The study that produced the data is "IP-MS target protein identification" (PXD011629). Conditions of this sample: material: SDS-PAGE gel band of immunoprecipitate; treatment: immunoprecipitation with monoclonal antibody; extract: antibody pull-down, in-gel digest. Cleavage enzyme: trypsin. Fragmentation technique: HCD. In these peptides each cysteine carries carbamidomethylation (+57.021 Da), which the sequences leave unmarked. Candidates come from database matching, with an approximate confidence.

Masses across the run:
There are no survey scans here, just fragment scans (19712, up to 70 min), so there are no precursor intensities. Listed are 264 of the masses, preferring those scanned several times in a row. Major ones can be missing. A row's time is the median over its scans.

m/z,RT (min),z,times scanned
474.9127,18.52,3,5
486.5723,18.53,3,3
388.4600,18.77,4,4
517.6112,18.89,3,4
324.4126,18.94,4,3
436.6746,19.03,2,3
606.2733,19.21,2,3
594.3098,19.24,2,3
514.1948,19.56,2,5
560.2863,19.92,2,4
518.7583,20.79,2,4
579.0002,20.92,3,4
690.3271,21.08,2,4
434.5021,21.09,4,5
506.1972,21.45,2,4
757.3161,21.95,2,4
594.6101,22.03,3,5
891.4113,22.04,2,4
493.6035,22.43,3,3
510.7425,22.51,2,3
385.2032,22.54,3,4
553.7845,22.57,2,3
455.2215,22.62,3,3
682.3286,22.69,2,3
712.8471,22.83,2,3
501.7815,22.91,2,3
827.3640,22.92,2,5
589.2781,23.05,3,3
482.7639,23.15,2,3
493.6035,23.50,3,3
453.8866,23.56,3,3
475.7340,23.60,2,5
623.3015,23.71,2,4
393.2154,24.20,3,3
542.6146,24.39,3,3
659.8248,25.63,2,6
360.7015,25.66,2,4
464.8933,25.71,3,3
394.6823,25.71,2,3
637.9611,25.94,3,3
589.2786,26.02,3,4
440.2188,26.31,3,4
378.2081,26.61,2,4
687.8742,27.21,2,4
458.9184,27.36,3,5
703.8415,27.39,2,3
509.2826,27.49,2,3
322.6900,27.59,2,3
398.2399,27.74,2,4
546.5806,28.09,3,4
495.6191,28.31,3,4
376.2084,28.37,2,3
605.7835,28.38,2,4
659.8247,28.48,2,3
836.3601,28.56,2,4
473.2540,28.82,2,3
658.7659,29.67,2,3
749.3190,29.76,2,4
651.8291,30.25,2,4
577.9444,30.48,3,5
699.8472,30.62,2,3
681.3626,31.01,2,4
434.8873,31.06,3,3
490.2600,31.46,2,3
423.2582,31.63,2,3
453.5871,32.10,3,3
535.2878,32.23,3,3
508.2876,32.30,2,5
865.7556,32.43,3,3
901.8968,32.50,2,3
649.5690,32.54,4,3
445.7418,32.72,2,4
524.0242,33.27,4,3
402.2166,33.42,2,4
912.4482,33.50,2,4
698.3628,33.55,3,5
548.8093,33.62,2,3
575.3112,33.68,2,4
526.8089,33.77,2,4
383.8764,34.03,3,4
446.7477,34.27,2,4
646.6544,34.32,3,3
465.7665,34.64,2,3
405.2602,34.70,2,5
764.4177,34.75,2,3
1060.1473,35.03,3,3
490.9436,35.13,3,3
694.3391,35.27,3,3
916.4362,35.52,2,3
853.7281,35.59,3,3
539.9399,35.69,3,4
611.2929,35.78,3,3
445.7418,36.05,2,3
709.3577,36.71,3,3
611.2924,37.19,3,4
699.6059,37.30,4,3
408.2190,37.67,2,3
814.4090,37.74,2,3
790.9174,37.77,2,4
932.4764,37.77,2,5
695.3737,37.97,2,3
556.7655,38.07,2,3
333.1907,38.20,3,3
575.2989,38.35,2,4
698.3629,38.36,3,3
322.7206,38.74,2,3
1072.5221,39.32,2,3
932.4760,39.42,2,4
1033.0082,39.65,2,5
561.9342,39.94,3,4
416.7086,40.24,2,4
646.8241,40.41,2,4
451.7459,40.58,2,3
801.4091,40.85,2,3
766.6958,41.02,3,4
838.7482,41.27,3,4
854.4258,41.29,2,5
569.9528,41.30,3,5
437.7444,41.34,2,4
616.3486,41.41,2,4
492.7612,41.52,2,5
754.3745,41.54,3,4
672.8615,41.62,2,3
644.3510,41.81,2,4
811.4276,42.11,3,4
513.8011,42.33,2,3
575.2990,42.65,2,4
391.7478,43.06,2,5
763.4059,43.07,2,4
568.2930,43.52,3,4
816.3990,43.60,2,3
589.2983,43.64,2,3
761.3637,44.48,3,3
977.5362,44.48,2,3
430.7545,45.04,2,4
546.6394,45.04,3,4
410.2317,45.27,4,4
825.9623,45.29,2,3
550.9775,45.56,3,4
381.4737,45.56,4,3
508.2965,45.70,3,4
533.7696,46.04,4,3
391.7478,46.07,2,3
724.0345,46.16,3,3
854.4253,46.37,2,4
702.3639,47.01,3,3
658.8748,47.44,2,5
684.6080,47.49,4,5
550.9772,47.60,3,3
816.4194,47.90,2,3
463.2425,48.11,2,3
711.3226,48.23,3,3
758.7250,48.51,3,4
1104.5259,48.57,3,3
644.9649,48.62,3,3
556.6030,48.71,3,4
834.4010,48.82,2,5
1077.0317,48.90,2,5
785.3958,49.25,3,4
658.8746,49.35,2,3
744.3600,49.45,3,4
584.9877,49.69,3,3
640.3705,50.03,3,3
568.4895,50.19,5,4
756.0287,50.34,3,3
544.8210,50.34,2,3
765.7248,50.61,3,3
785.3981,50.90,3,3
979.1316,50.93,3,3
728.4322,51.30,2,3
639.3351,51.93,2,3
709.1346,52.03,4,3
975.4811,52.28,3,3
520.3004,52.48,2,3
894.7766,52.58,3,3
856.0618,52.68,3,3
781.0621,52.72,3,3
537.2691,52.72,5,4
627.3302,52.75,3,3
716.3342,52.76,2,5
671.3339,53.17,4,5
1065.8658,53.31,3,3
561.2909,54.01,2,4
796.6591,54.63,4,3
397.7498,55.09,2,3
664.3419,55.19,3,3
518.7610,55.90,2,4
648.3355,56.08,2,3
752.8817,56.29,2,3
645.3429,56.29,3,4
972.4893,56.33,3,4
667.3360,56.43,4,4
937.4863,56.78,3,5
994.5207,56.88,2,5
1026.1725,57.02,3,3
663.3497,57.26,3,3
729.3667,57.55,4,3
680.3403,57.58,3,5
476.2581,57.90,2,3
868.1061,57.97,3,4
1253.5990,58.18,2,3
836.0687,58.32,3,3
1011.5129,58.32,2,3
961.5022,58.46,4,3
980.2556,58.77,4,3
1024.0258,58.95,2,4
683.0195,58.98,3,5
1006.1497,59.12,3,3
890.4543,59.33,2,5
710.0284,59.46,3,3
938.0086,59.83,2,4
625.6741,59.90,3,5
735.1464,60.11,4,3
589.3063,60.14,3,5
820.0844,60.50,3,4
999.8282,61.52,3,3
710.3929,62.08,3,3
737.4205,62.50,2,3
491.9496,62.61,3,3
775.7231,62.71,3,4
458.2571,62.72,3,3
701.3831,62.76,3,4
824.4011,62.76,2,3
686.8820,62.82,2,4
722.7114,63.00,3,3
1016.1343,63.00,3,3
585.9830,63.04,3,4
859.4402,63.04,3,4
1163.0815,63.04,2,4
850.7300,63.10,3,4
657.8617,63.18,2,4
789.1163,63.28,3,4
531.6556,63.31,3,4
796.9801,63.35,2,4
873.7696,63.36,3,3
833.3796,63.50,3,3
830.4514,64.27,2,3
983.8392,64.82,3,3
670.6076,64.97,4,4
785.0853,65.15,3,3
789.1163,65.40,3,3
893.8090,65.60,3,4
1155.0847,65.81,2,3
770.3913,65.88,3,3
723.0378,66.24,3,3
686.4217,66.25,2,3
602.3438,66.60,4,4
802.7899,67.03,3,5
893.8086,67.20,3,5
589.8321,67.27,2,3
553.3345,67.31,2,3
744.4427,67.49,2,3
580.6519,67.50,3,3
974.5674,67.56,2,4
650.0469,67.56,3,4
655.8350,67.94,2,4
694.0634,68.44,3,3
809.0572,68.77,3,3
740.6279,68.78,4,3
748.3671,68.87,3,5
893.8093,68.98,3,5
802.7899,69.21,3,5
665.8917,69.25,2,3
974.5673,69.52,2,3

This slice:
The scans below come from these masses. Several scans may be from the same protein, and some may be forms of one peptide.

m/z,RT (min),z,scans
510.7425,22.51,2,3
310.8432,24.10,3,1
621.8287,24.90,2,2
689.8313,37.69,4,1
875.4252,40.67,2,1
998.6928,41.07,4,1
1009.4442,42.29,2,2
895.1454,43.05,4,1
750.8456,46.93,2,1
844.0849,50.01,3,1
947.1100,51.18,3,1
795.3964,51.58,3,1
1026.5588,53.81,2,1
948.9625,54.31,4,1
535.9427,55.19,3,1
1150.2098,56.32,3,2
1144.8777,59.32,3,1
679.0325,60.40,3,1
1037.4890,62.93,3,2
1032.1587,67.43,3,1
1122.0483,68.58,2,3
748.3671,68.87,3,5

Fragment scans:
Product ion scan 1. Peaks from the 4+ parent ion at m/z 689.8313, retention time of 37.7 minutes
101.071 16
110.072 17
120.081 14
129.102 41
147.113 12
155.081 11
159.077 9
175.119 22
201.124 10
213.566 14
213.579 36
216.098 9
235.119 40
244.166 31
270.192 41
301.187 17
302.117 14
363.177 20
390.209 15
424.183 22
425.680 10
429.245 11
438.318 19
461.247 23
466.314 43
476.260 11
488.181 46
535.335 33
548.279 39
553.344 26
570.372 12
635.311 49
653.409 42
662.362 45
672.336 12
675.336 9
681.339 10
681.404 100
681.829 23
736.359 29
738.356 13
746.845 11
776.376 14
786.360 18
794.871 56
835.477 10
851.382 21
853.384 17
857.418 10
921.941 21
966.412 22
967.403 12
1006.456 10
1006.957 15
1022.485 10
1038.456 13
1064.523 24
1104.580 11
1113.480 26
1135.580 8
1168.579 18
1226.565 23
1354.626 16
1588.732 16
Peaks accounted for: 101.07 immonium Q, 110.07 immonium H, 120.08 immonium F, 155.08 internal PG, 159.08 internal SA, 175.12 y1+, 216.10 internal SQ, 235.12 internal PH, 270.19 b2+, 302.12 internal PGM[+15.9949], 363.18 internal PHQ, 390.21 y3+, 438.32 a4+, 461.25 y4+, 466.31 b4+, 476.26 internal PHQL, 488.18 internal PGM[+15.9949]AD, 535.34 b5-H2O+, 548.28 y5+, 553.34 b5+, 635.31 y6+, 653.41 a6+, 681.40 b6+, 736.36 y7+, 738.36 internal PHQLFD, 786.36 y14-NH3++, 794.87 y14++, 835.48 b8+, 851.38 y8+, 966.41 y9+, 1006.46 y19-CH4SO++, 1006.96 y19-CH4SO++ isotope, 1038.46 y19++, 1104.58 b11-CH4SO+, 1113.48 y10+, 1168.58 b11+, 1226.57 y11+, 1354.63 y12+, 1588.73 y14+
Peptide: RIPVSQPGM[+15.9949]ADPHQLFDDTSSAQSR
Conf.: high

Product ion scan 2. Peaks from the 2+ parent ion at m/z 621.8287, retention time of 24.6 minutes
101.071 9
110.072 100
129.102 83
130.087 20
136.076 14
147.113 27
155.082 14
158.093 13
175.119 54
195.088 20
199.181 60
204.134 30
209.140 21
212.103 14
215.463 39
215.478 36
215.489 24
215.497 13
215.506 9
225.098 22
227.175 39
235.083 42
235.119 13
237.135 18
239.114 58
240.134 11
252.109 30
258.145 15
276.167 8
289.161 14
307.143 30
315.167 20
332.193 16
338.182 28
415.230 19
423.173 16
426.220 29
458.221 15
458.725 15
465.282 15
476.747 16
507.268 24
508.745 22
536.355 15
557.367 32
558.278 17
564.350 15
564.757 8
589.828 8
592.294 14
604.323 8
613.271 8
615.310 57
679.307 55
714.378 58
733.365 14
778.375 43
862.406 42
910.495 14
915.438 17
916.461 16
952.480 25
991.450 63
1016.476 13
Peaks accounted for: 101.07 immonium Q, 110.07 immonium H, 129.10 y1-H2O+, 130.09 y1-NH3+, 147.11 y1+, 199.18 a2+, 204.13 y2+, 227.18 b2+, 315.17 y3-NH3+, 332.19 y3+, 338.18 internal THV, 415.23 y4-CH4SO+, 426.22 y8-CH4SO++, 458.22 y8++, 458.73 y8++ isotope, 465.28 b4+, 476.75 y9-CH4SO++, 508.75 y9++, 536.36 a5+, 564.35 b5+, 589.83 p-CH4SO++, 615.31 y6-CH4SO+, 679.31 y6+, 714.38 y7-CH4SO+, 778.38 y7+, 915.44 y8+, 952.48 y9-CH4SO+, 1016.48 y9+
Peptide: ILTHVAEM[+15.9949]QGK
Conf.: high

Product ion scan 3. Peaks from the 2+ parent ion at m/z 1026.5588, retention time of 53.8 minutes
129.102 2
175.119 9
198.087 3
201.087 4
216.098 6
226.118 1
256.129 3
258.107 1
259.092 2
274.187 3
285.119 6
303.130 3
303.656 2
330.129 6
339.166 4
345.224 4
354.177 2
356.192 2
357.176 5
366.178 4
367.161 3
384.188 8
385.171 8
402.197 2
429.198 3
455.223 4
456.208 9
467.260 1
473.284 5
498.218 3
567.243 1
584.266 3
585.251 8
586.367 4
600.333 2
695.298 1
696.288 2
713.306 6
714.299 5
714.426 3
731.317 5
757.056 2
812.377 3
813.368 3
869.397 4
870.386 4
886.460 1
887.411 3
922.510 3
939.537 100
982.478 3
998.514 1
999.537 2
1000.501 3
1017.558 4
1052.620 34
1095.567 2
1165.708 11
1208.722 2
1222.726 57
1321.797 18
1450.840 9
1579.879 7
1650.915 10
Peaks accounted for: 175.12 y1+, 198.09 b2-H2O+, 201.09 internal AE, 216.10 b2+, 226.12 internal PQ, 259.09 internal EE, 274.19 y2+, 285.12 b3-H2O+, 303.13 b3+, 330.13 internal AEE, 345.22 y3+, 354.18 internal PQQ, 384.19 b4-H2O+, 385.17 b4-NH3+, 402.20 b4+, 429.20 internal VAEE, 455.22 b5-H2O+, 456.21 b5-NH3+, 467.26 internal LPQQ, 473.28 y4+, 584.27 b6-H2O+, 585.25 b6-NH3+, 586.37 y5+, 713.31 b7-H2O+, 714.30 b7-NH3+, 714.43 y6+, 731.32 b7+, 812.38 b8-H2O+, 813.37 b8-NH3+, 869.40 b9-H2O+, 870.39 b9-NH3+, 887.41 b9+, 922.51 y8-NH3+, 939.54 y8+, 982.48 b10-H2O+, 1000.50 b10+, 1017.56 p-H2O++, 1052.62 y9+, 1095.57 b11-H2O+, 1165.71 y10+, 1222.73 y11+, 1321.80 y12+, 1450.84 y13+, 1579.88 y14+, 1650.92 y15+
Peptide: QSSVAEEVGLLPQQIQAVR
Conf.: high

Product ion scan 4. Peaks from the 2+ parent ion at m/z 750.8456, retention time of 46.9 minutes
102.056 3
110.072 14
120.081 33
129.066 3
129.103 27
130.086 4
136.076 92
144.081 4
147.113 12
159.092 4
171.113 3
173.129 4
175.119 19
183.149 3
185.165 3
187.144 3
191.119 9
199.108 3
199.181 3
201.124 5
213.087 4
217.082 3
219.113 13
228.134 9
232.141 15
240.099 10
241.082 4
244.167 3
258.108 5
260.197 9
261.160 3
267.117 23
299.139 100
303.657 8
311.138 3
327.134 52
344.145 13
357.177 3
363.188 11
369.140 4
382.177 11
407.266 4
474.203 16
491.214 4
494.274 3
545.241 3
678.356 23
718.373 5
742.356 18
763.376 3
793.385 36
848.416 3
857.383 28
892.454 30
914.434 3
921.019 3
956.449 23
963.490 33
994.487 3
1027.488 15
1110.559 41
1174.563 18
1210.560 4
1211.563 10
Peaks accounted for: 120.08 immonium F, 136.08 immonium Y, 171.11 internal AV, 175.12 y1+, 191.12 internal FA-CO, 217.08 internal DT, 219.11 internal FA, 232.14 y2+, 299.14 a2+, 311.14 internal YF, 327.13 b2+, 382.18 internal YFA, 474.20 b3+, 494.27 y4+, 545.24 b4+, 678.36 y6-CH4SO+, 742.36 y6+, 793.39 y7-CH4SO+, 857.38 y7+, 892.45 y8-CH4SO+, 956.45 y8+, 963.49 y9-CH4SO+, 1027.49 y9+, 1110.56 y10-CH4SO+, 1174.56 y10+
Peptide: YYFAVDTM[+15.9949]YVGR
Conf.: high

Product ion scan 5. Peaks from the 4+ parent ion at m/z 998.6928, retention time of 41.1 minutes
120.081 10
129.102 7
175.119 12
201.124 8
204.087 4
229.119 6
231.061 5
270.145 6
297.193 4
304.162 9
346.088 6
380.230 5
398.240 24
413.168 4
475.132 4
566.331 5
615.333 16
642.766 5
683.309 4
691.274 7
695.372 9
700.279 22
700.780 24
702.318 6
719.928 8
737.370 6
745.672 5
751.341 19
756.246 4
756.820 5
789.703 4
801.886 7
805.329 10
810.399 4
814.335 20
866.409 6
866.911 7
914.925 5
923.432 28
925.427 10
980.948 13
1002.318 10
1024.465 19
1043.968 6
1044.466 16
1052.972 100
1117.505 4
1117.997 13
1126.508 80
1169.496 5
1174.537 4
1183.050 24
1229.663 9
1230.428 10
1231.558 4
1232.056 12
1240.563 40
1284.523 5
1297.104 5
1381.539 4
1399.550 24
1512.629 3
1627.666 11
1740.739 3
Peaks accounted for: 120.08 immonium F, 175.12 y1+, 201.12 internal DI-CO, 229.12 internal DI, 231.06 internal DD, 270.15 internal PAT, 297.19 b3+, 304.16 y2+, 346.09 internal DDD, 380.23 b4-H2O+, 398.24 b4+, 413.17 internal PAED, 475.13 internal DDED, 566.33 b6+, 615.33 y10++, 642.77 b12++, 683.31 y17+++, 691.27 b13-H2O++, 695.37 b7+, 700.28 b13++, 700.78 b13++ isotope, 702.32 y18+++, 737.37 y12++, 751.34 y19+++, 756.82 b14++, 801.89 y13++, 805.33 b15-H2O++, 810.40 b8+, 814.34 b15++, 866.41 y14++, 866.91 y14++ isotope, 914.93 y15-NH3++, 923.43 y15++, 925.43 b9+, 980.95 y16++, 1024.47 y17++, 1043.97 y18-H2O++, 1044.47 y18-NH3++, 1052.97 y18++, 1117.51 y19-H2O++, 1118.00 y19-NH3++, 1126.51 y19++, 1169.50 b11+, 1174.54 y20-NH3++, 1183.05 y20++, 1229.66 y10+, 1231.56 y21-H2O++, 1232.06 y21-NH3++, 1240.56 y21++, 1284.52 b12+, 1297.10 y22++, 1381.54 b13-H2O+, 1399.55 b13+, 1512.63 b14+, 1627.67 b15+, 1740.74 b16+
Peptide: KPATPAEDDEDDDIDLFGSDNEEEDKEAAQLREER
Conf.: high

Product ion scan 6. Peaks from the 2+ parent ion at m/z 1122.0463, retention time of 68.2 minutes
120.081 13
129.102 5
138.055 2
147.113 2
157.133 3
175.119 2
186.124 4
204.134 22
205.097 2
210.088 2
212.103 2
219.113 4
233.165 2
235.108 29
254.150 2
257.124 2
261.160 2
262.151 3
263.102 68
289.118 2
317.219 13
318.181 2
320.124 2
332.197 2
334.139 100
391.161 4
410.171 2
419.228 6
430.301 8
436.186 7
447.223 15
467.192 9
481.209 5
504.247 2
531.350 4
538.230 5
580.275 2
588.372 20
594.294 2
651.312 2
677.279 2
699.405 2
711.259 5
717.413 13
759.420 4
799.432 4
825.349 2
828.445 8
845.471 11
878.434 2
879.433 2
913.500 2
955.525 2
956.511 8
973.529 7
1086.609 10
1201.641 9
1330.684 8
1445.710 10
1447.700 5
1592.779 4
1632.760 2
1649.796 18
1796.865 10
Peaks accounted for: 120.08 immonium F, 129.10 y1-H2O+, 147.11 y1+, 186.12 y2-H2O+, 204.13 y2+, 205.10 internal FG, 219.11 internal FA, 233.17 internal IF-CO, 235.11 a2+, 257.12 internal QQ, 261.16 internal IF, 263.10 b2+, 317.22 y3+, 318.18 internal IFG, 320.12 internal GFD, 332.20 internal FAI, 334.14 b3+, 419.23 a4+, 430.30 y4+, 447.22 b4+, 467.19 internal FGFD, 531.35 y5+, 588.37 y6+, 594.29 b5+, 651.31 b6+, 699.41 y7-H2O+, 717.41 y7+, 828.45 y8-NH3+, 845.47 y8+, 955.53 y9-H2O+, 956.51 y9-NH3+, 973.53 y9+, 1086.61 y10+, 1201.64 y11+, 1330.68 y12+, 1445.71 y13+, 1592.78 y14+, 1632.76 y15-NH3+, 1649.80 y15+, 1796.87 y16+
Peptide: DFAIFGFDEDLQQEGTLLGK
Conf.: high

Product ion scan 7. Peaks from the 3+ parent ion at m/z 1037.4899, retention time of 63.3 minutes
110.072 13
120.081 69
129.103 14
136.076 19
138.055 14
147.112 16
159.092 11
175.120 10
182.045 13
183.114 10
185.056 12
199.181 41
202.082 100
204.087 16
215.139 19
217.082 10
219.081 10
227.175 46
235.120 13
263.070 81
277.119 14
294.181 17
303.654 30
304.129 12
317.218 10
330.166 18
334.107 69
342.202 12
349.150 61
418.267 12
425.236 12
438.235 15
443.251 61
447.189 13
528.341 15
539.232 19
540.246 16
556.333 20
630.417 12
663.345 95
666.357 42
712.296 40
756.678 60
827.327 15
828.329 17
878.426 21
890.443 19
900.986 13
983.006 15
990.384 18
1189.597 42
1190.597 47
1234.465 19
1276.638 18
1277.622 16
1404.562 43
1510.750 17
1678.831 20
Peaks accounted for: 110.07 immonium H, 120.08 immonium F, 129.10 y1-H2O+, 136.08 immonium Y, 147.11 y1+, 159.09 immonium W, 185.06 b2-NH3+, 202.08 b2+, 349.15 b3+, 438.24 y3+, 539.23 internal PFFM[+15.9949], 663.35 y5+, 890.44 y16++, 1189.60 y10+, 1190.60 y10+ isotope, 1276.64 y11+, 1510.75 y13+, 1678.83 y15+
Peptide: SNFEPFFM[+15.9949]MIATPAPHSPWTAAPQYQK
Conf.: low
Other contenders: SNFEPFFMM[+15.9949]IATPAPHSPWTAAPQYQK (low)
Localization is not certain.
Likely also present: LLTDILGIEDYNGDMDFK/2 at m/z 1036.50, with 227.18 b2+, 294.18 y2+, 443.25 b4+, 540.25 y4+, 556.33 b5+, 712.30 y6+

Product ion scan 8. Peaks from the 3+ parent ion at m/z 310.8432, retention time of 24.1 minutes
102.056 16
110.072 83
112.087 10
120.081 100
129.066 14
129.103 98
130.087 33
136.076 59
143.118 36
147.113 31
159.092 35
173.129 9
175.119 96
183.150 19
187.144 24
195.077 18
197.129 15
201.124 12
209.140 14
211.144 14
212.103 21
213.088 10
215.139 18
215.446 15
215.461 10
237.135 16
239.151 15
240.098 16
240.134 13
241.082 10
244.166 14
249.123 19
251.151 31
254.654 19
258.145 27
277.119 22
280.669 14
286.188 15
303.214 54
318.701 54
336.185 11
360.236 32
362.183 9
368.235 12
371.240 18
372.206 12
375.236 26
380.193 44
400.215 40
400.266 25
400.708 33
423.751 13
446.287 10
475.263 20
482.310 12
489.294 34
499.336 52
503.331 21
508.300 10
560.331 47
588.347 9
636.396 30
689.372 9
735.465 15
Peaks accounted for: 102.06 immonium E, 112.09 immonium R-NH3, 159.09 immonium W, 175.12 y1+, 280.67 y4++, 286.19 y2-NH3+, 303.21 y2+, 336.19 y5-H2O++, 400.22 y6-H2O++, 400.71 y6-NH3++, 489.29 y3+, 560.33 y4+, 689.37 y5+
Peptide: IQEAWKR
Conf.: high

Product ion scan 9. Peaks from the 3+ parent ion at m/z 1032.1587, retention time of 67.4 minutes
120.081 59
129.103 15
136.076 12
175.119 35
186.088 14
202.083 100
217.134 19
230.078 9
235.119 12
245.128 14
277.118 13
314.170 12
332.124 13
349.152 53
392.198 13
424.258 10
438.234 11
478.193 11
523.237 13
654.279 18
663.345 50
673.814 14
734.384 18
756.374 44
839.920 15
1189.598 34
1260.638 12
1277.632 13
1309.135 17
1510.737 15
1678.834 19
Peaks accounted for: 120.08 immonium F, 129.10 y1-H2O+, 136.08 immonium Y, 202.08 b2+, 217.13 internal PF-CO, 235.12 internal PH, 245.13 internal PF, 277.12 internal FE, 332.12 b3-NH3+, 349.15 b3+, 392.20 internal PFF, 438.23 y3+, 478.19 b4+, 523.24 internal PFFM, 654.28 internal PFFMM, 663.35 y5+, 734.38 y6+, 839.92 y15++, 1189.60 y10+, 1309.14 y23++, 1510.74 y13+, 1678.83 y15+
Peptide: SNFEPFFMMIATPAPHSPWTAAPQYQK
Conf.: fairly high

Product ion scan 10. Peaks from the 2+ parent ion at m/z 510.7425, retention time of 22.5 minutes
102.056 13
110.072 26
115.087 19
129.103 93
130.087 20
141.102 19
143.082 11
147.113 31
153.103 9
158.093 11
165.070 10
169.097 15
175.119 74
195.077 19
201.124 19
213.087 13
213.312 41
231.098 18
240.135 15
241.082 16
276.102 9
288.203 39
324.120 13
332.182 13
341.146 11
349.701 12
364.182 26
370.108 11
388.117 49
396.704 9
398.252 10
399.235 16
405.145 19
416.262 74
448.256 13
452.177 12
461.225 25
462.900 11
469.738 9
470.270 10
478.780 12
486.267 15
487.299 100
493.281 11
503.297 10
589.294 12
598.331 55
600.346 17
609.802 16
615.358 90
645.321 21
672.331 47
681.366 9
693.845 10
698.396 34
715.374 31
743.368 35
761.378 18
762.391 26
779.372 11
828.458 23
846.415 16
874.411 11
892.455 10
Peaks accounted for: 102.06 a1+, 158.09 y1-NH3+, 175.12 y1+, 231.10 a2+, 241.08 b2-H2O+, 288.20 y2+, 388.12 b3-H2O+, 398.25 y3-H2O+, 399.24 y3-NH3+, 405.15 internal EM[+15.9949]Q, 416.26 y3+, 470.27 y4-NH3+, 487.30 y4+, 598.33 y5-NH3+, 615.36 y5+, 698.40 y6-CH4SO+, 762.39 y6+, 874.41 y7-NH3+
Peptide: EEM[+15.9949]QAQLR
Conf.: high

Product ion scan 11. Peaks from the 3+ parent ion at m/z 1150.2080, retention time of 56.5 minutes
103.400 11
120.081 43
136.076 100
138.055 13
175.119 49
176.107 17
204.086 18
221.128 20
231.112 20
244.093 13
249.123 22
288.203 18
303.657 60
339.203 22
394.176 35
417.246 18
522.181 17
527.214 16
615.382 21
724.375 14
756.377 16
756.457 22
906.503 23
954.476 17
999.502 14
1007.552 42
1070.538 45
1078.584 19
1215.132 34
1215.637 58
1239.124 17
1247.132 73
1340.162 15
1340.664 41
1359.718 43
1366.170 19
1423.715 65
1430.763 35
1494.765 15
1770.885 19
Peaks accounted for: 120.08 immonium F, 136.08 immonium Y, 175.12 y1+, 221.13 a2+, 231.11 b2-H2O+, 244.09 internal DQ, 249.12 b2+, 288.20 y2+, 339.20 internal PIQ, 394.18 b3-H2O+, 417.25 y3+, 522.18 internal YDQD, 527.21 b4+, 615.38 y5+, 724.38 internal PIQTFH, 906.50 y7+, 1007.55 y8+, 1078.58 y9+, 1215.13 y21-CH4SO++, 1215.64 y21-CH4SO++ isotope, 1247.13 y21++, 1340.16 y23++, 1340.66 y23++ isotope, 1359.72 y12-CH4SO+, 1423.72 y12+, 1430.76 y13-CH4SO+, 1494.77 y13+
Peptide: FTYDQDGEPIQTFHFQAPTM[+15.9949]ATYQVVELR
Conf.: fairly high

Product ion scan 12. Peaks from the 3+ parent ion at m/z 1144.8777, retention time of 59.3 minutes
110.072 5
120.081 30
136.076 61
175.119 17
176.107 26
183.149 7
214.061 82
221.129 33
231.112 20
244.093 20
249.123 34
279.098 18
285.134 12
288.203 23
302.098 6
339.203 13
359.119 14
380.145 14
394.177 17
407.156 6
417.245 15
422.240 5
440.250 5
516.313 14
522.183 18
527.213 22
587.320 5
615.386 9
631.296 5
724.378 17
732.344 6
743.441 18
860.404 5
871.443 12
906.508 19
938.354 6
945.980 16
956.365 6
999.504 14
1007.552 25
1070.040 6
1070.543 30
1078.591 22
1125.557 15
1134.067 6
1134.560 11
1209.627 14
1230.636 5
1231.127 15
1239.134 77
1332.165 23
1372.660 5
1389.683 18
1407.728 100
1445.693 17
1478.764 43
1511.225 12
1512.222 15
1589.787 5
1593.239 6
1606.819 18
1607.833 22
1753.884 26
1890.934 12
Against scan 11, the neutral mass is about 15.99 Da lighter. The peaks in common include that scan's b4+, y1+, y2+, y3+, y5+, y7+, y8+ and y9+. Shifted by that mass, divided by the ion's charge: scan 11's y12+ to 1407.73, y13+ to 1478.76, y21++ to 1239.13, y23++ to 1332.17.
Peaks accounted for: 110.07 immonium H, 120.08 immonium F, 136.08 immonium Y, 175.12 y1+, 221.13 a2+, 231.11 b2-H2O+, 244.09 internal DQ, 249.12 b2+, 279.10 internal YD, 285.13 internal FH, 288.20 y2+, 302.10 internal DGE, 339.20 internal PIQ, 359.12 internal DQD, 380.15 internal TYD, 394.18 b3-H2O+, 407.16 internal YDQ, 417.25 y3+, 440.25 internal PIQT, 516.31 y4+, 522.18 internal YDQD, 527.21 b4+, 587.32 internal PIQTF, 615.39 y5+, 724.38 internal PIQTFH, 743.44 y6+, 906.51 y7+, 938.35 b8-H2O+, 945.98 y16++, 956.37 b8+, 1007.55 y8+, 1070.04 y18++, 1078.59 y9+, 1125.56 y19-NH3++, 1134.07 y19++, 1134.56 y19++ isotope, 1209.63 y10+, 1239.13 y21++, 1332.17 y23++, 1389.68 y24++, 1407.73 y12+, 1478.76 y13+, 1511.23 y26++, 1589.79 y14-NH3+, 1606.82 y14+, 1607.83 y14+ isotope, 1753.88 y15+
Peptide: FTYDQDGEPIQTFHFQAPTMATYQVVELR
Conf.: high

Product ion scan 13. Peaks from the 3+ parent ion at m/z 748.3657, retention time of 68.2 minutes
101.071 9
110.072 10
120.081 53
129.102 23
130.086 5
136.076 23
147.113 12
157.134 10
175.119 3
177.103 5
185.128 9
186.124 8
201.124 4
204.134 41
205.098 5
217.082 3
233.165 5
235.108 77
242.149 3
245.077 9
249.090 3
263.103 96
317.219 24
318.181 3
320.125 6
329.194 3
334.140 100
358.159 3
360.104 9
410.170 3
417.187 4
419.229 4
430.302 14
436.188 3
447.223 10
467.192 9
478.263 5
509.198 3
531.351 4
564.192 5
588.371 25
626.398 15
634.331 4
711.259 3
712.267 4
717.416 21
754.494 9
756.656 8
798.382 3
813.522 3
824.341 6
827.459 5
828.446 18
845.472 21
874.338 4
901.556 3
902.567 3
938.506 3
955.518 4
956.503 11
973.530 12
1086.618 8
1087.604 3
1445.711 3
The same neutral mass as scan 6, in a different charge state and at about the same time. Recurring here: that scan's y4+, y5+, y6+, y7+, y8+, y9+, y10+ and y13+.
Peaks accounted for: 101.07 immonium Q, 120.08 immonium F, 129.10 y1-H2O+, 130.09 y1-NH3+, 147.11 y1+, 157.13 internal AI-CO, 177.10 internal FG-CO, 185.13 internal AI, 186.12 y2-H2O+, 204.13 y2+, 205.10 internal FG, 217.08 internal DE-CO, 235.11 a2+, 242.15 internal LQ, 245.08 internal DE, 263.10 b2+, 317.22 y3+, 318.18 internal IFG, 320.13 internal GFD, 334.14 b3+, 358.16 internal EDL, 360.10 internal DED, 419.23 a4+, 430.30 y4+, 447.22 b4+, 467.19 internal FGFD, 478.26 y9-H2O++, 531.35 y5+, 588.37 y6+, 717.42 y7+, 798.38 b7+, 827.46 y8-H2O+, 828.45 y8-NH3+, 845.47 y8+, 955.52 y9-H2O+, 956.50 y9-NH3+, 973.53 y9+, 1086.62 y10+, 1445.71 y13+
Peptide: DFAIFGFDEDLQQEGTLLGK
Conf.: high

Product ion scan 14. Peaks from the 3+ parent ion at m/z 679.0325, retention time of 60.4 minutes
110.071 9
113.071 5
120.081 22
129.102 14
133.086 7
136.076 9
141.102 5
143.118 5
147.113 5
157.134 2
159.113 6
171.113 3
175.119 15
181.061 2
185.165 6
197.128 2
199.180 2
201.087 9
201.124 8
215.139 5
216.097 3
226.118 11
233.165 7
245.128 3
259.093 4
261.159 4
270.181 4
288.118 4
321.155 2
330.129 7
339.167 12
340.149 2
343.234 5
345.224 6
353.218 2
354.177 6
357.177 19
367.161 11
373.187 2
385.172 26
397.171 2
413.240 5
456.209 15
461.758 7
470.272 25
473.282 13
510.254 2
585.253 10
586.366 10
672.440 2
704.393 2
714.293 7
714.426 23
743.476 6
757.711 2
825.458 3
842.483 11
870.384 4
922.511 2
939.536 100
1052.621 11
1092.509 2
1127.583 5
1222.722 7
Against scan 3, the neutral mass is about 17.03 Da lighter. The peaks in common include scan 3's y1+, y3+, y4+, y5+, y6+, y8+, y9+ and y11+. Moved by the same mass: scan 3's b4+ to 385.17, b7+ to 714.29, b9+ to 870.38.
Peaks accounted for: 143.12 internal VA-CO, 171.11 internal VA, 175.12 y1+, 181.06 b2-H2O+, 201.09 internal AE, 226.12 internal PQ, 259.09 internal EE, 270.18 internal VGL, 330.13 internal AEE, 345.22 y3+, 354.18 internal PQQ, 357.18 a4+, 367.16 b4-H2O+, 385.17 b4+, 456.21 b5+, 461.76 y8-NH3++, 470.27 y8++, 473.28 y4+, 585.25 b6+, 586.37 y5+, 714.29 b7+, 714.43 y6+, 825.46 y7-NH3+, 842.48 y7+, 870.38 b9+, 922.51 y8-NH3+, 939.54 y8+, 1052.62 y9+, 1222.72 y11+
Peptide: [-17.0265]-QSSVAEEVGLLPQQIQAVR
Conf.: high

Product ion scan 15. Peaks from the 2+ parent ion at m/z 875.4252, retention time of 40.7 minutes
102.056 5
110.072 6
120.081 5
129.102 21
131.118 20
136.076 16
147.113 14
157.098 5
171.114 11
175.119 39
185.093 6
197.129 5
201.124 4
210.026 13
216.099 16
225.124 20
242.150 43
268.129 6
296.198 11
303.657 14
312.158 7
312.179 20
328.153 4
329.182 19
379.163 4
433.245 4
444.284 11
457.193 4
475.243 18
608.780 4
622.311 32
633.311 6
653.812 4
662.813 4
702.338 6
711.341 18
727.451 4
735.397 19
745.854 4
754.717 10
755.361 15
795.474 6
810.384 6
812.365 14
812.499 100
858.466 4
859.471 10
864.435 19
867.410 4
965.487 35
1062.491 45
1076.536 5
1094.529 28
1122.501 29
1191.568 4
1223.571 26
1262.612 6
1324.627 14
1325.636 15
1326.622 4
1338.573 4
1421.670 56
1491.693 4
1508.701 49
Peaks accounted for: 102.06 immonium E, 110.07 immonium H, 120.08 immonium F, 136.08 immonium Y, 157.10 internal SP-CO, 175.12 y1+, 185.09 internal SP, 216.10 internal QS, 225.12 b2-NH3+, 242.15 b2+, 312.16 b3-NH3+, 312.18 y2+, 328.15 internal PTE, 329.18 b3+, 457.19 internal PTEE, 475.24 y3+, 622.31 y4+, 653.81 y10-H2O++, 662.81 y10++, 702.34 y11-H2O++, 711.34 y11++, 735.40 y5+, 745.85 y12-H2O++, 864.44 y6+, 965.49 y7+, 1094.53 y8+, 1223.57 y9+, 1324.63 y10+, 1325.64 y10+ isotope, 1421.67 y11+, 1508.70 y12+
Peptide: IQSPTEETEIFYHR
Conf.: high

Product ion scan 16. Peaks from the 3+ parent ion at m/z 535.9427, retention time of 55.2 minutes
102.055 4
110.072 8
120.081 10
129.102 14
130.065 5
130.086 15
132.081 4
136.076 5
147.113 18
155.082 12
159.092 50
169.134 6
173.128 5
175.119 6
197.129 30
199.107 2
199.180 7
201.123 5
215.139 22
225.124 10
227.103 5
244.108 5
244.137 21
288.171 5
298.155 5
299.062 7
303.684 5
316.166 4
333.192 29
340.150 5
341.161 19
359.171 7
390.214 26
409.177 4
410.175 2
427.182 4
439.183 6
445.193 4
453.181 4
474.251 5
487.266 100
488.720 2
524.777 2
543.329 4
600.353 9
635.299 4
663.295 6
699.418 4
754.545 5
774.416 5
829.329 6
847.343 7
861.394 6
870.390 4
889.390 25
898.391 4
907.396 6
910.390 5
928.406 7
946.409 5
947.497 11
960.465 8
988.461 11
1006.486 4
Peaks accounted for: 129.10 y1-H2O+, 130.09 y1-NH3+, 147.11 y1+, 155.08 internal PG, 159.09 immonium W, 173.13 internal SL-CO, 201.12 internal SL, 244.11 internal GW, 244.14 y4++, 316.17 y2-NH3+, 333.19 y2+, 341.16 internal PGW, 390.21 y3+, 487.27 y4+, 600.35 y5+, 988.46 b9-H2O+
Peptide: TNLAM[+15.9949]M[+15.9949]KPSLPGWK
Conf.: medium
Other contenders: TLNAM[+15.9949]M[+15.9949]KPSLPGWK (very low)
These differ by one swap of neighbours.

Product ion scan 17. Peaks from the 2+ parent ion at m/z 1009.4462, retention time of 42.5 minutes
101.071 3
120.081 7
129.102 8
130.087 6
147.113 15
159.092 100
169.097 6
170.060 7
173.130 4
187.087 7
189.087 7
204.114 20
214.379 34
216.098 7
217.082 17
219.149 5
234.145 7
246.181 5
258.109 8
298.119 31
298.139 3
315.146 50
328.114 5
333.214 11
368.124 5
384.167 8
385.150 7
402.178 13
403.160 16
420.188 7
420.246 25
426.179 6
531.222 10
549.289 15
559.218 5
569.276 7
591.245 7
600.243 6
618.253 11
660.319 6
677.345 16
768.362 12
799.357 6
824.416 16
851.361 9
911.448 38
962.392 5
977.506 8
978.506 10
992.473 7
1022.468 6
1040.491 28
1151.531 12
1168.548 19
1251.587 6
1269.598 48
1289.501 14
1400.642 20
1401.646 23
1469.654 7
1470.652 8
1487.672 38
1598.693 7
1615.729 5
Peaks accounted for: 101.07 immonium Q, 120.08 immonium F, 129.10 y1-H2O+, 130.09 y1-NH3+, 147.11 y1+, 159.09 immonium W, 189.09 a2+, 216.10 internal QS, 217.08 b2+, 246.18 y2+, 258.11 internal QE, 315.15 internal WQ, 333.21 y3+, 384.17 internal WQS-H2O, 385.15 b3-H2O+, 402.18 internal WQS, 403.16 b3+, 420.25 y4+, 531.22 b4+, 549.29 y5+, 600.24 b5-H2O+, 618.25 b5+, 660.32 y6-NH3+, 677.35 y6+, 799.36 y14-H2O++, 824.42 y7+, 911.45 y8+, 1040.49 y9+, 1151.53 y10-NH3+, 1168.55 y10+, 1251.59 y11-H2O+, 1269.60 y11+, 1400.64 y12+, 1401.65 y12+ isotope, 1469.65 y13-H2O+, 1470.65 y13-NH3+, 1487.67 y13+, 1598.69 y14-NH3+, 1615.73 y14+
Peptide: SEWQSMTQESFQESSVK
Conf.: high

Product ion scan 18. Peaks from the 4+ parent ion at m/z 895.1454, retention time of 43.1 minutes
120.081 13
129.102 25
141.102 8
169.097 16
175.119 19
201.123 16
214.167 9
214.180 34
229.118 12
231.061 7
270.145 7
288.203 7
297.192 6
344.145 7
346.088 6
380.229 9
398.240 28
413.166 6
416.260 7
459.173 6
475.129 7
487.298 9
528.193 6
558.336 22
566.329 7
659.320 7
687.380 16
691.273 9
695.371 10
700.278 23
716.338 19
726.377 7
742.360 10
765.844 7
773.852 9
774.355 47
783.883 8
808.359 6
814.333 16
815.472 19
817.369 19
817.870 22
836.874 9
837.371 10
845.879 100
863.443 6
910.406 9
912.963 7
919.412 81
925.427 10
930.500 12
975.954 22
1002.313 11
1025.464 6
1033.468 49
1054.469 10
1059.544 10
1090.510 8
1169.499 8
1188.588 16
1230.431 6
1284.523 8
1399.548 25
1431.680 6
Compared with scan 5, the neutral mass is about 414.19 Da lighter. Shared peaks include that scan's b7+, b9+, b11+, b12+, b13+, b13++, b15++ and y1+. Shifted by that mass, divided by the ion's charge: scan 5's y10+ to 815.47 (y7+ here), y14++ to 659.32 (y11++ here), y15++ to 716.34 (y12++ here), y16++ to 773.85 (y13++ here), y17++ to 817.37 (y14++ here).
Peaks accounted for: 120.08 immonium F, 141.10 internal PA-CO, 169.10 internal PA, 175.12 y1+, 201.12 internal DI-CO, 229.12 internal DI, 231.06 internal DD, 270.15 internal PAT, 288.20 y2+, 297.19 b3+, 344.15 internal DDI, 346.09 internal DDD, 380.23 b4-H2O+, 398.24 b4+, 413.17 internal PAED, 416.26 y3+, 459.17 internal DDDI, 475.13 internal DDED, 487.30 y4+, 528.19 internal PAEDD, 558.34 y5+, 566.33 b6+, 659.32 y11++, 687.38 y6+, 691.27 b13-H2O++, 695.37 b7+, 700.28 b13++, 716.34 y12++, 773.85 y13++, 808.36 y14-H2O++, 814.33 b15++, 815.47 y7+, 817.37 y14++, 817.87 y14++ isotope, 836.87 y15-H2O++, 837.37 y15-NH3++, 845.88 y15++, 910.41 y16-H2O++, 919.41 y16++, 925.43 b9+, 930.50 y8+, 975.95 y17++, 1033.47 y18++, 1054.47 b10+, 1059.54 y9+, 1169.50 b11+, 1188.59 y10+, 1284.52 b12+, 1399.55 b13+, 1431.68 y12+
Peptide: KPATPAEDDEDDDIDLFGSDNEEEDKEAAQLR
Conf.: high

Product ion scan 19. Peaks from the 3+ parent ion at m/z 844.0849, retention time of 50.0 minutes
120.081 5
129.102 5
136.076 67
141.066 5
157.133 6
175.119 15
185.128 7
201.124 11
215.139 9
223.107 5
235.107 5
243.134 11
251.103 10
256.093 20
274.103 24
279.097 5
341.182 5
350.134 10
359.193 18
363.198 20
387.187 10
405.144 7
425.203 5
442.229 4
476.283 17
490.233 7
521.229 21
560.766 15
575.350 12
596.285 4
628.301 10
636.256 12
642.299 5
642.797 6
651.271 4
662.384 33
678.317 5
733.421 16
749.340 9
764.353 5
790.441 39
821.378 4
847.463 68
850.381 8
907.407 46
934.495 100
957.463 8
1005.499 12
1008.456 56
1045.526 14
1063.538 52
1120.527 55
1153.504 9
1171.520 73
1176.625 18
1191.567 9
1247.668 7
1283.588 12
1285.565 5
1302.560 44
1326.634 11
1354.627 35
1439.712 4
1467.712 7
Peaks accounted for: 136.08 immonium Y, 157.13 internal LA-CO, 175.12 y1+, 185.13 internal LA, 201.12 internal IS, 215.14 internal LE-CO, 223.11 a2+, 235.11 internal YA, 243.13 internal LE, 251.10 b2+, 256.09 internal ESG-H2O, 274.10 internal ESG, 279.10 internal DY, 350.13 internal ADY, 363.20 y3+, 387.19 internal LESG, 476.28 y4+, 560.77 b10++, 575.35 y5+, 642.30 b11++, 642.80 b11++ isotope, 651.27 b5+, 662.38 y6+, 733.42 y7+, 764.35 b6+, 790.44 y8+, 821.38 b7+, 847.46 y9+, 934.50 y10+, 1005.50 b9+, 1045.53 y11-H2O+, 1063.54 y11+, 1120.53 b10+, 1176.63 y12+, 1247.67 y13+, 1283.59 b11+, 1326.63 a12+, 1354.63 b12+, 1439.71 a13+, 1467.71 b13+
Peptide: YSEDRIGLADYALESGGASVISTR
Conf.: high

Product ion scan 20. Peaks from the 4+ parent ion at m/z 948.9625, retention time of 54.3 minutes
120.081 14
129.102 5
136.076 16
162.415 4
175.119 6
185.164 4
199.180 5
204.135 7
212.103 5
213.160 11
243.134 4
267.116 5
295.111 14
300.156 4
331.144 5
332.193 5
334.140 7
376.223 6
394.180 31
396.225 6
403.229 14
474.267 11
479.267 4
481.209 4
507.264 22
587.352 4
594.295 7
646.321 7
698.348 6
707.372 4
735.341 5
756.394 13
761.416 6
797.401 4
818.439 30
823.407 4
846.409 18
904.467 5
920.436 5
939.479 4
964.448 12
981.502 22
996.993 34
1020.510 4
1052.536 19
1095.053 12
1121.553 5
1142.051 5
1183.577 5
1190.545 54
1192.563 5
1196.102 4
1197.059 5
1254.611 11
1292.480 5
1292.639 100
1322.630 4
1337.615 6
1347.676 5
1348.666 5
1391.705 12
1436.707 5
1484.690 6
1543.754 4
Peaks accounted for: 120.08 immonium F, 129.10 y1-H2O+, 136.08 immonium Y, 204.14 y2+, 212.10 internal PGG, 300.16 internal LAD, 332.19 y3+, 396.23 b5+, 403.23 y4+, 474.27 y5+, 587.35 y6+, 646.32 b7+, 761.42 y8+, 818.44 y9+, 939.48 b20++, 981.50 y10+, 996.99 b21++, 1052.54 y11+, 1095.05 b23++, 1183.58 y12+, 1254.61 y13+
Peptide: APGGLSYPAASPTPHAAFLADPVSNM[+15.9949]AMAYGSSLAAQGK via the M+2 peak
Conf.: fairly high

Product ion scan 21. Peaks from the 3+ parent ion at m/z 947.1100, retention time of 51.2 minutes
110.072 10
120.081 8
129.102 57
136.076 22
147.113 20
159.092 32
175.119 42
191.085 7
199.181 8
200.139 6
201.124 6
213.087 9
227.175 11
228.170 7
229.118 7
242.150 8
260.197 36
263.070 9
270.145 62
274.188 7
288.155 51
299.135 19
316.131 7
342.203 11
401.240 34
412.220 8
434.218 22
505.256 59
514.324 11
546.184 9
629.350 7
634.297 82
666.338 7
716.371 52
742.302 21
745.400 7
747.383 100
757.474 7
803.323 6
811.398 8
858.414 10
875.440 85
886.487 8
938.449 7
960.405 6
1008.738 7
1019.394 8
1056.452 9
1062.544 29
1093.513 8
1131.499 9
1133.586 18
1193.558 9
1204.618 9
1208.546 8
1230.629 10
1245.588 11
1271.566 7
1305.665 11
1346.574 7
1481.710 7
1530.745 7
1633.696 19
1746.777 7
Peaks accounted for: 159.09 immonium W, 175.12 y1+, 199.18 internal IL-CO, 201.12 internal SI, 227.18 internal IL, 228.17 internal VK, 229.12 internal LD, 242.15 internal QL, 263.07 internal DM[+15.9949], 270.15 b3-H2O+, 274.19 y2+, 288.16 b3+, 316.13 internal PW[+31.9898], 342.20 internal LLD, 401.24 b4+, 434.22 y3+, 505.26 y4+, 514.32 b5+, 546.18 internal PW[+31.9898]DD, 629.35 b6+, 634.30 y5+, 747.38 y6+, 858.41 y7-NH3+, 875.44 y7+, 1056.45 y17++, 1093.51 y9+, 1208.55 y10+, 1245.59 y11-CH4SO+, 1530.75 b13+
Peptide: SSILLDVKPW[+31.9898]DDETDM[+15.9949]AQLEACVR
Conf.: medium

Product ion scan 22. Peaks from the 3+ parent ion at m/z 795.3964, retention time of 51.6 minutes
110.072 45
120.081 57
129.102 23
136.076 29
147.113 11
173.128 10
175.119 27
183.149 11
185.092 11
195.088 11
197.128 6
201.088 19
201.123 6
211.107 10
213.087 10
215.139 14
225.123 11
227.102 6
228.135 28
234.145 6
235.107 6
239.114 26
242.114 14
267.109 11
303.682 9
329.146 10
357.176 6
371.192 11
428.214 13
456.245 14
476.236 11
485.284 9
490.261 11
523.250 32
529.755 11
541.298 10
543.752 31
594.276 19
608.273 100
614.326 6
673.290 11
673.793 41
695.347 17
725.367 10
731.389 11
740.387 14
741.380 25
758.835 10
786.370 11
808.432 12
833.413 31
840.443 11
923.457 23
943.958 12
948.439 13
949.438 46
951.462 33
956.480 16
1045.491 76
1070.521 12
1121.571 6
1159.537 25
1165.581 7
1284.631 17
Peaks accounted for: none
Peptide: none found
Some peaks fit a peptide that may have been co-isolated: VQEAIAEVAAELNPDGSAQQQSK/3 at m/z 795.06, with 147.11 y1+, 228.14 b2+, 234.15 y2+, 357.18 b3+, 428.21 b4+, 490.26 y4+, 541.30 b5+, 741.38 b7+, 833.41 y8+, 840.44 b8+, 948.44 y9+, 1045.49 y10+, 1159.54 y11+

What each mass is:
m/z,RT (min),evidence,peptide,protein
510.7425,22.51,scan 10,EEM[+15.9949]QAQLR,SUN2
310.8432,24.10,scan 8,IQEAWKR,SFXN4
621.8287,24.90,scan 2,ILTHVAEM[+15.9949]QGK,SUN2
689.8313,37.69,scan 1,RIPVSQPGM[+15.9949]ADPHQLFDDTSSAQSR,YIF1B
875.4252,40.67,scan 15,IQSPTEETEIFYHR,SFXN4
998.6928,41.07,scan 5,KPATPAEDDEDDDIDLFGSDNEEEDKEAAQLREER,EEF1D
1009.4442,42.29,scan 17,SEWQSMTQESFQESSVK,SUN2
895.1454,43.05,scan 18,KPATPAEDDEDDDIDLFGSDNEEEDKEAAQLR,EEF1D
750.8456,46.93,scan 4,YYFAVDTM[+15.9949]YVGR,YIF1B
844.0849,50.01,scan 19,YSEDRIGLADYALESGGASVISTR,SUN2
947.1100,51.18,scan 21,SSILLDVKPW[+31.9898]DDETDM[+15.9949]AQLEACVR (uncertain),"EEF1D, if the peptide is right"
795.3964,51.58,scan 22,unassigned,-
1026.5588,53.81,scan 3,QSSVAEEVGLLPQQIQAVR,SUN2
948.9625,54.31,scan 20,APGGLSYPAASPTPHAAFLADPVSNM[+15.9949]AMAYGSSLAAQGK via the M+2 peak,YIF1B
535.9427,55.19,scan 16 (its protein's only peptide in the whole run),TNLAM[+15.9949]M[+15.9949]KPSLPGWK (uncertain),"pck2, if the peptide is right (rests on one peptide)"
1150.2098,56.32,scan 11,FTYDQDGEPIQTFHFQAPTM[+15.9949]ATYQVVELR,SUN2
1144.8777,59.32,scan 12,FTYDQDGEPIQTFHFQAPTMATYQVVELR,SUN2
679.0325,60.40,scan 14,[-17.0265]-QSSVAEEVGLLPQQIQAVR,SUN2
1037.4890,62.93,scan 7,SNFEPFFM[+15.9949]MIATPAPHSPWTAAPQYQK (site uncertain),GNS
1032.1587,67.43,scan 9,SNFEPFFMMIATPAPHSPWTAAPQYQK,GNS
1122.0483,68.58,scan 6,DFAIFGFDEDLQQEGTLLGK,SUN2
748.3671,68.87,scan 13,DFAIFGFDEDLQQEGTLLGK,SUN2

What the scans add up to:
- Scans 1, 4 and 20: 3 peptides of Protein YIF1B (YIF1B, Q5BJH7, Homo sapiens). These scans cover residues 24-48, 55-93 and 111-122 of its 314 residues.
- Scans 2, 3, 6, 10, 11, 12, 13, 14, 17 and 19: 7 peptides of SUN domain-containing protein 2 (SUN2, Q9UH99, Homo sapiens). These scans cover residues 393-409, 432-450, 479-486, 492-502, 539-562 and 645-693 of its 717 residues.
- Scans 5 and 18: 2 peptides of Elongation factor 1-delta (EEF1D, P29692, Homo sapiens). These scans cover residues 144-178 of its 281 residues. Scan 21 may belong here too.
- Scans 8 and 15: 2 peptides of Sideroflexin-4 (SFXN4, Q6P4A7, Homo sapiens). These scans cover residues 85-91 and 322-335 of its 337 residues.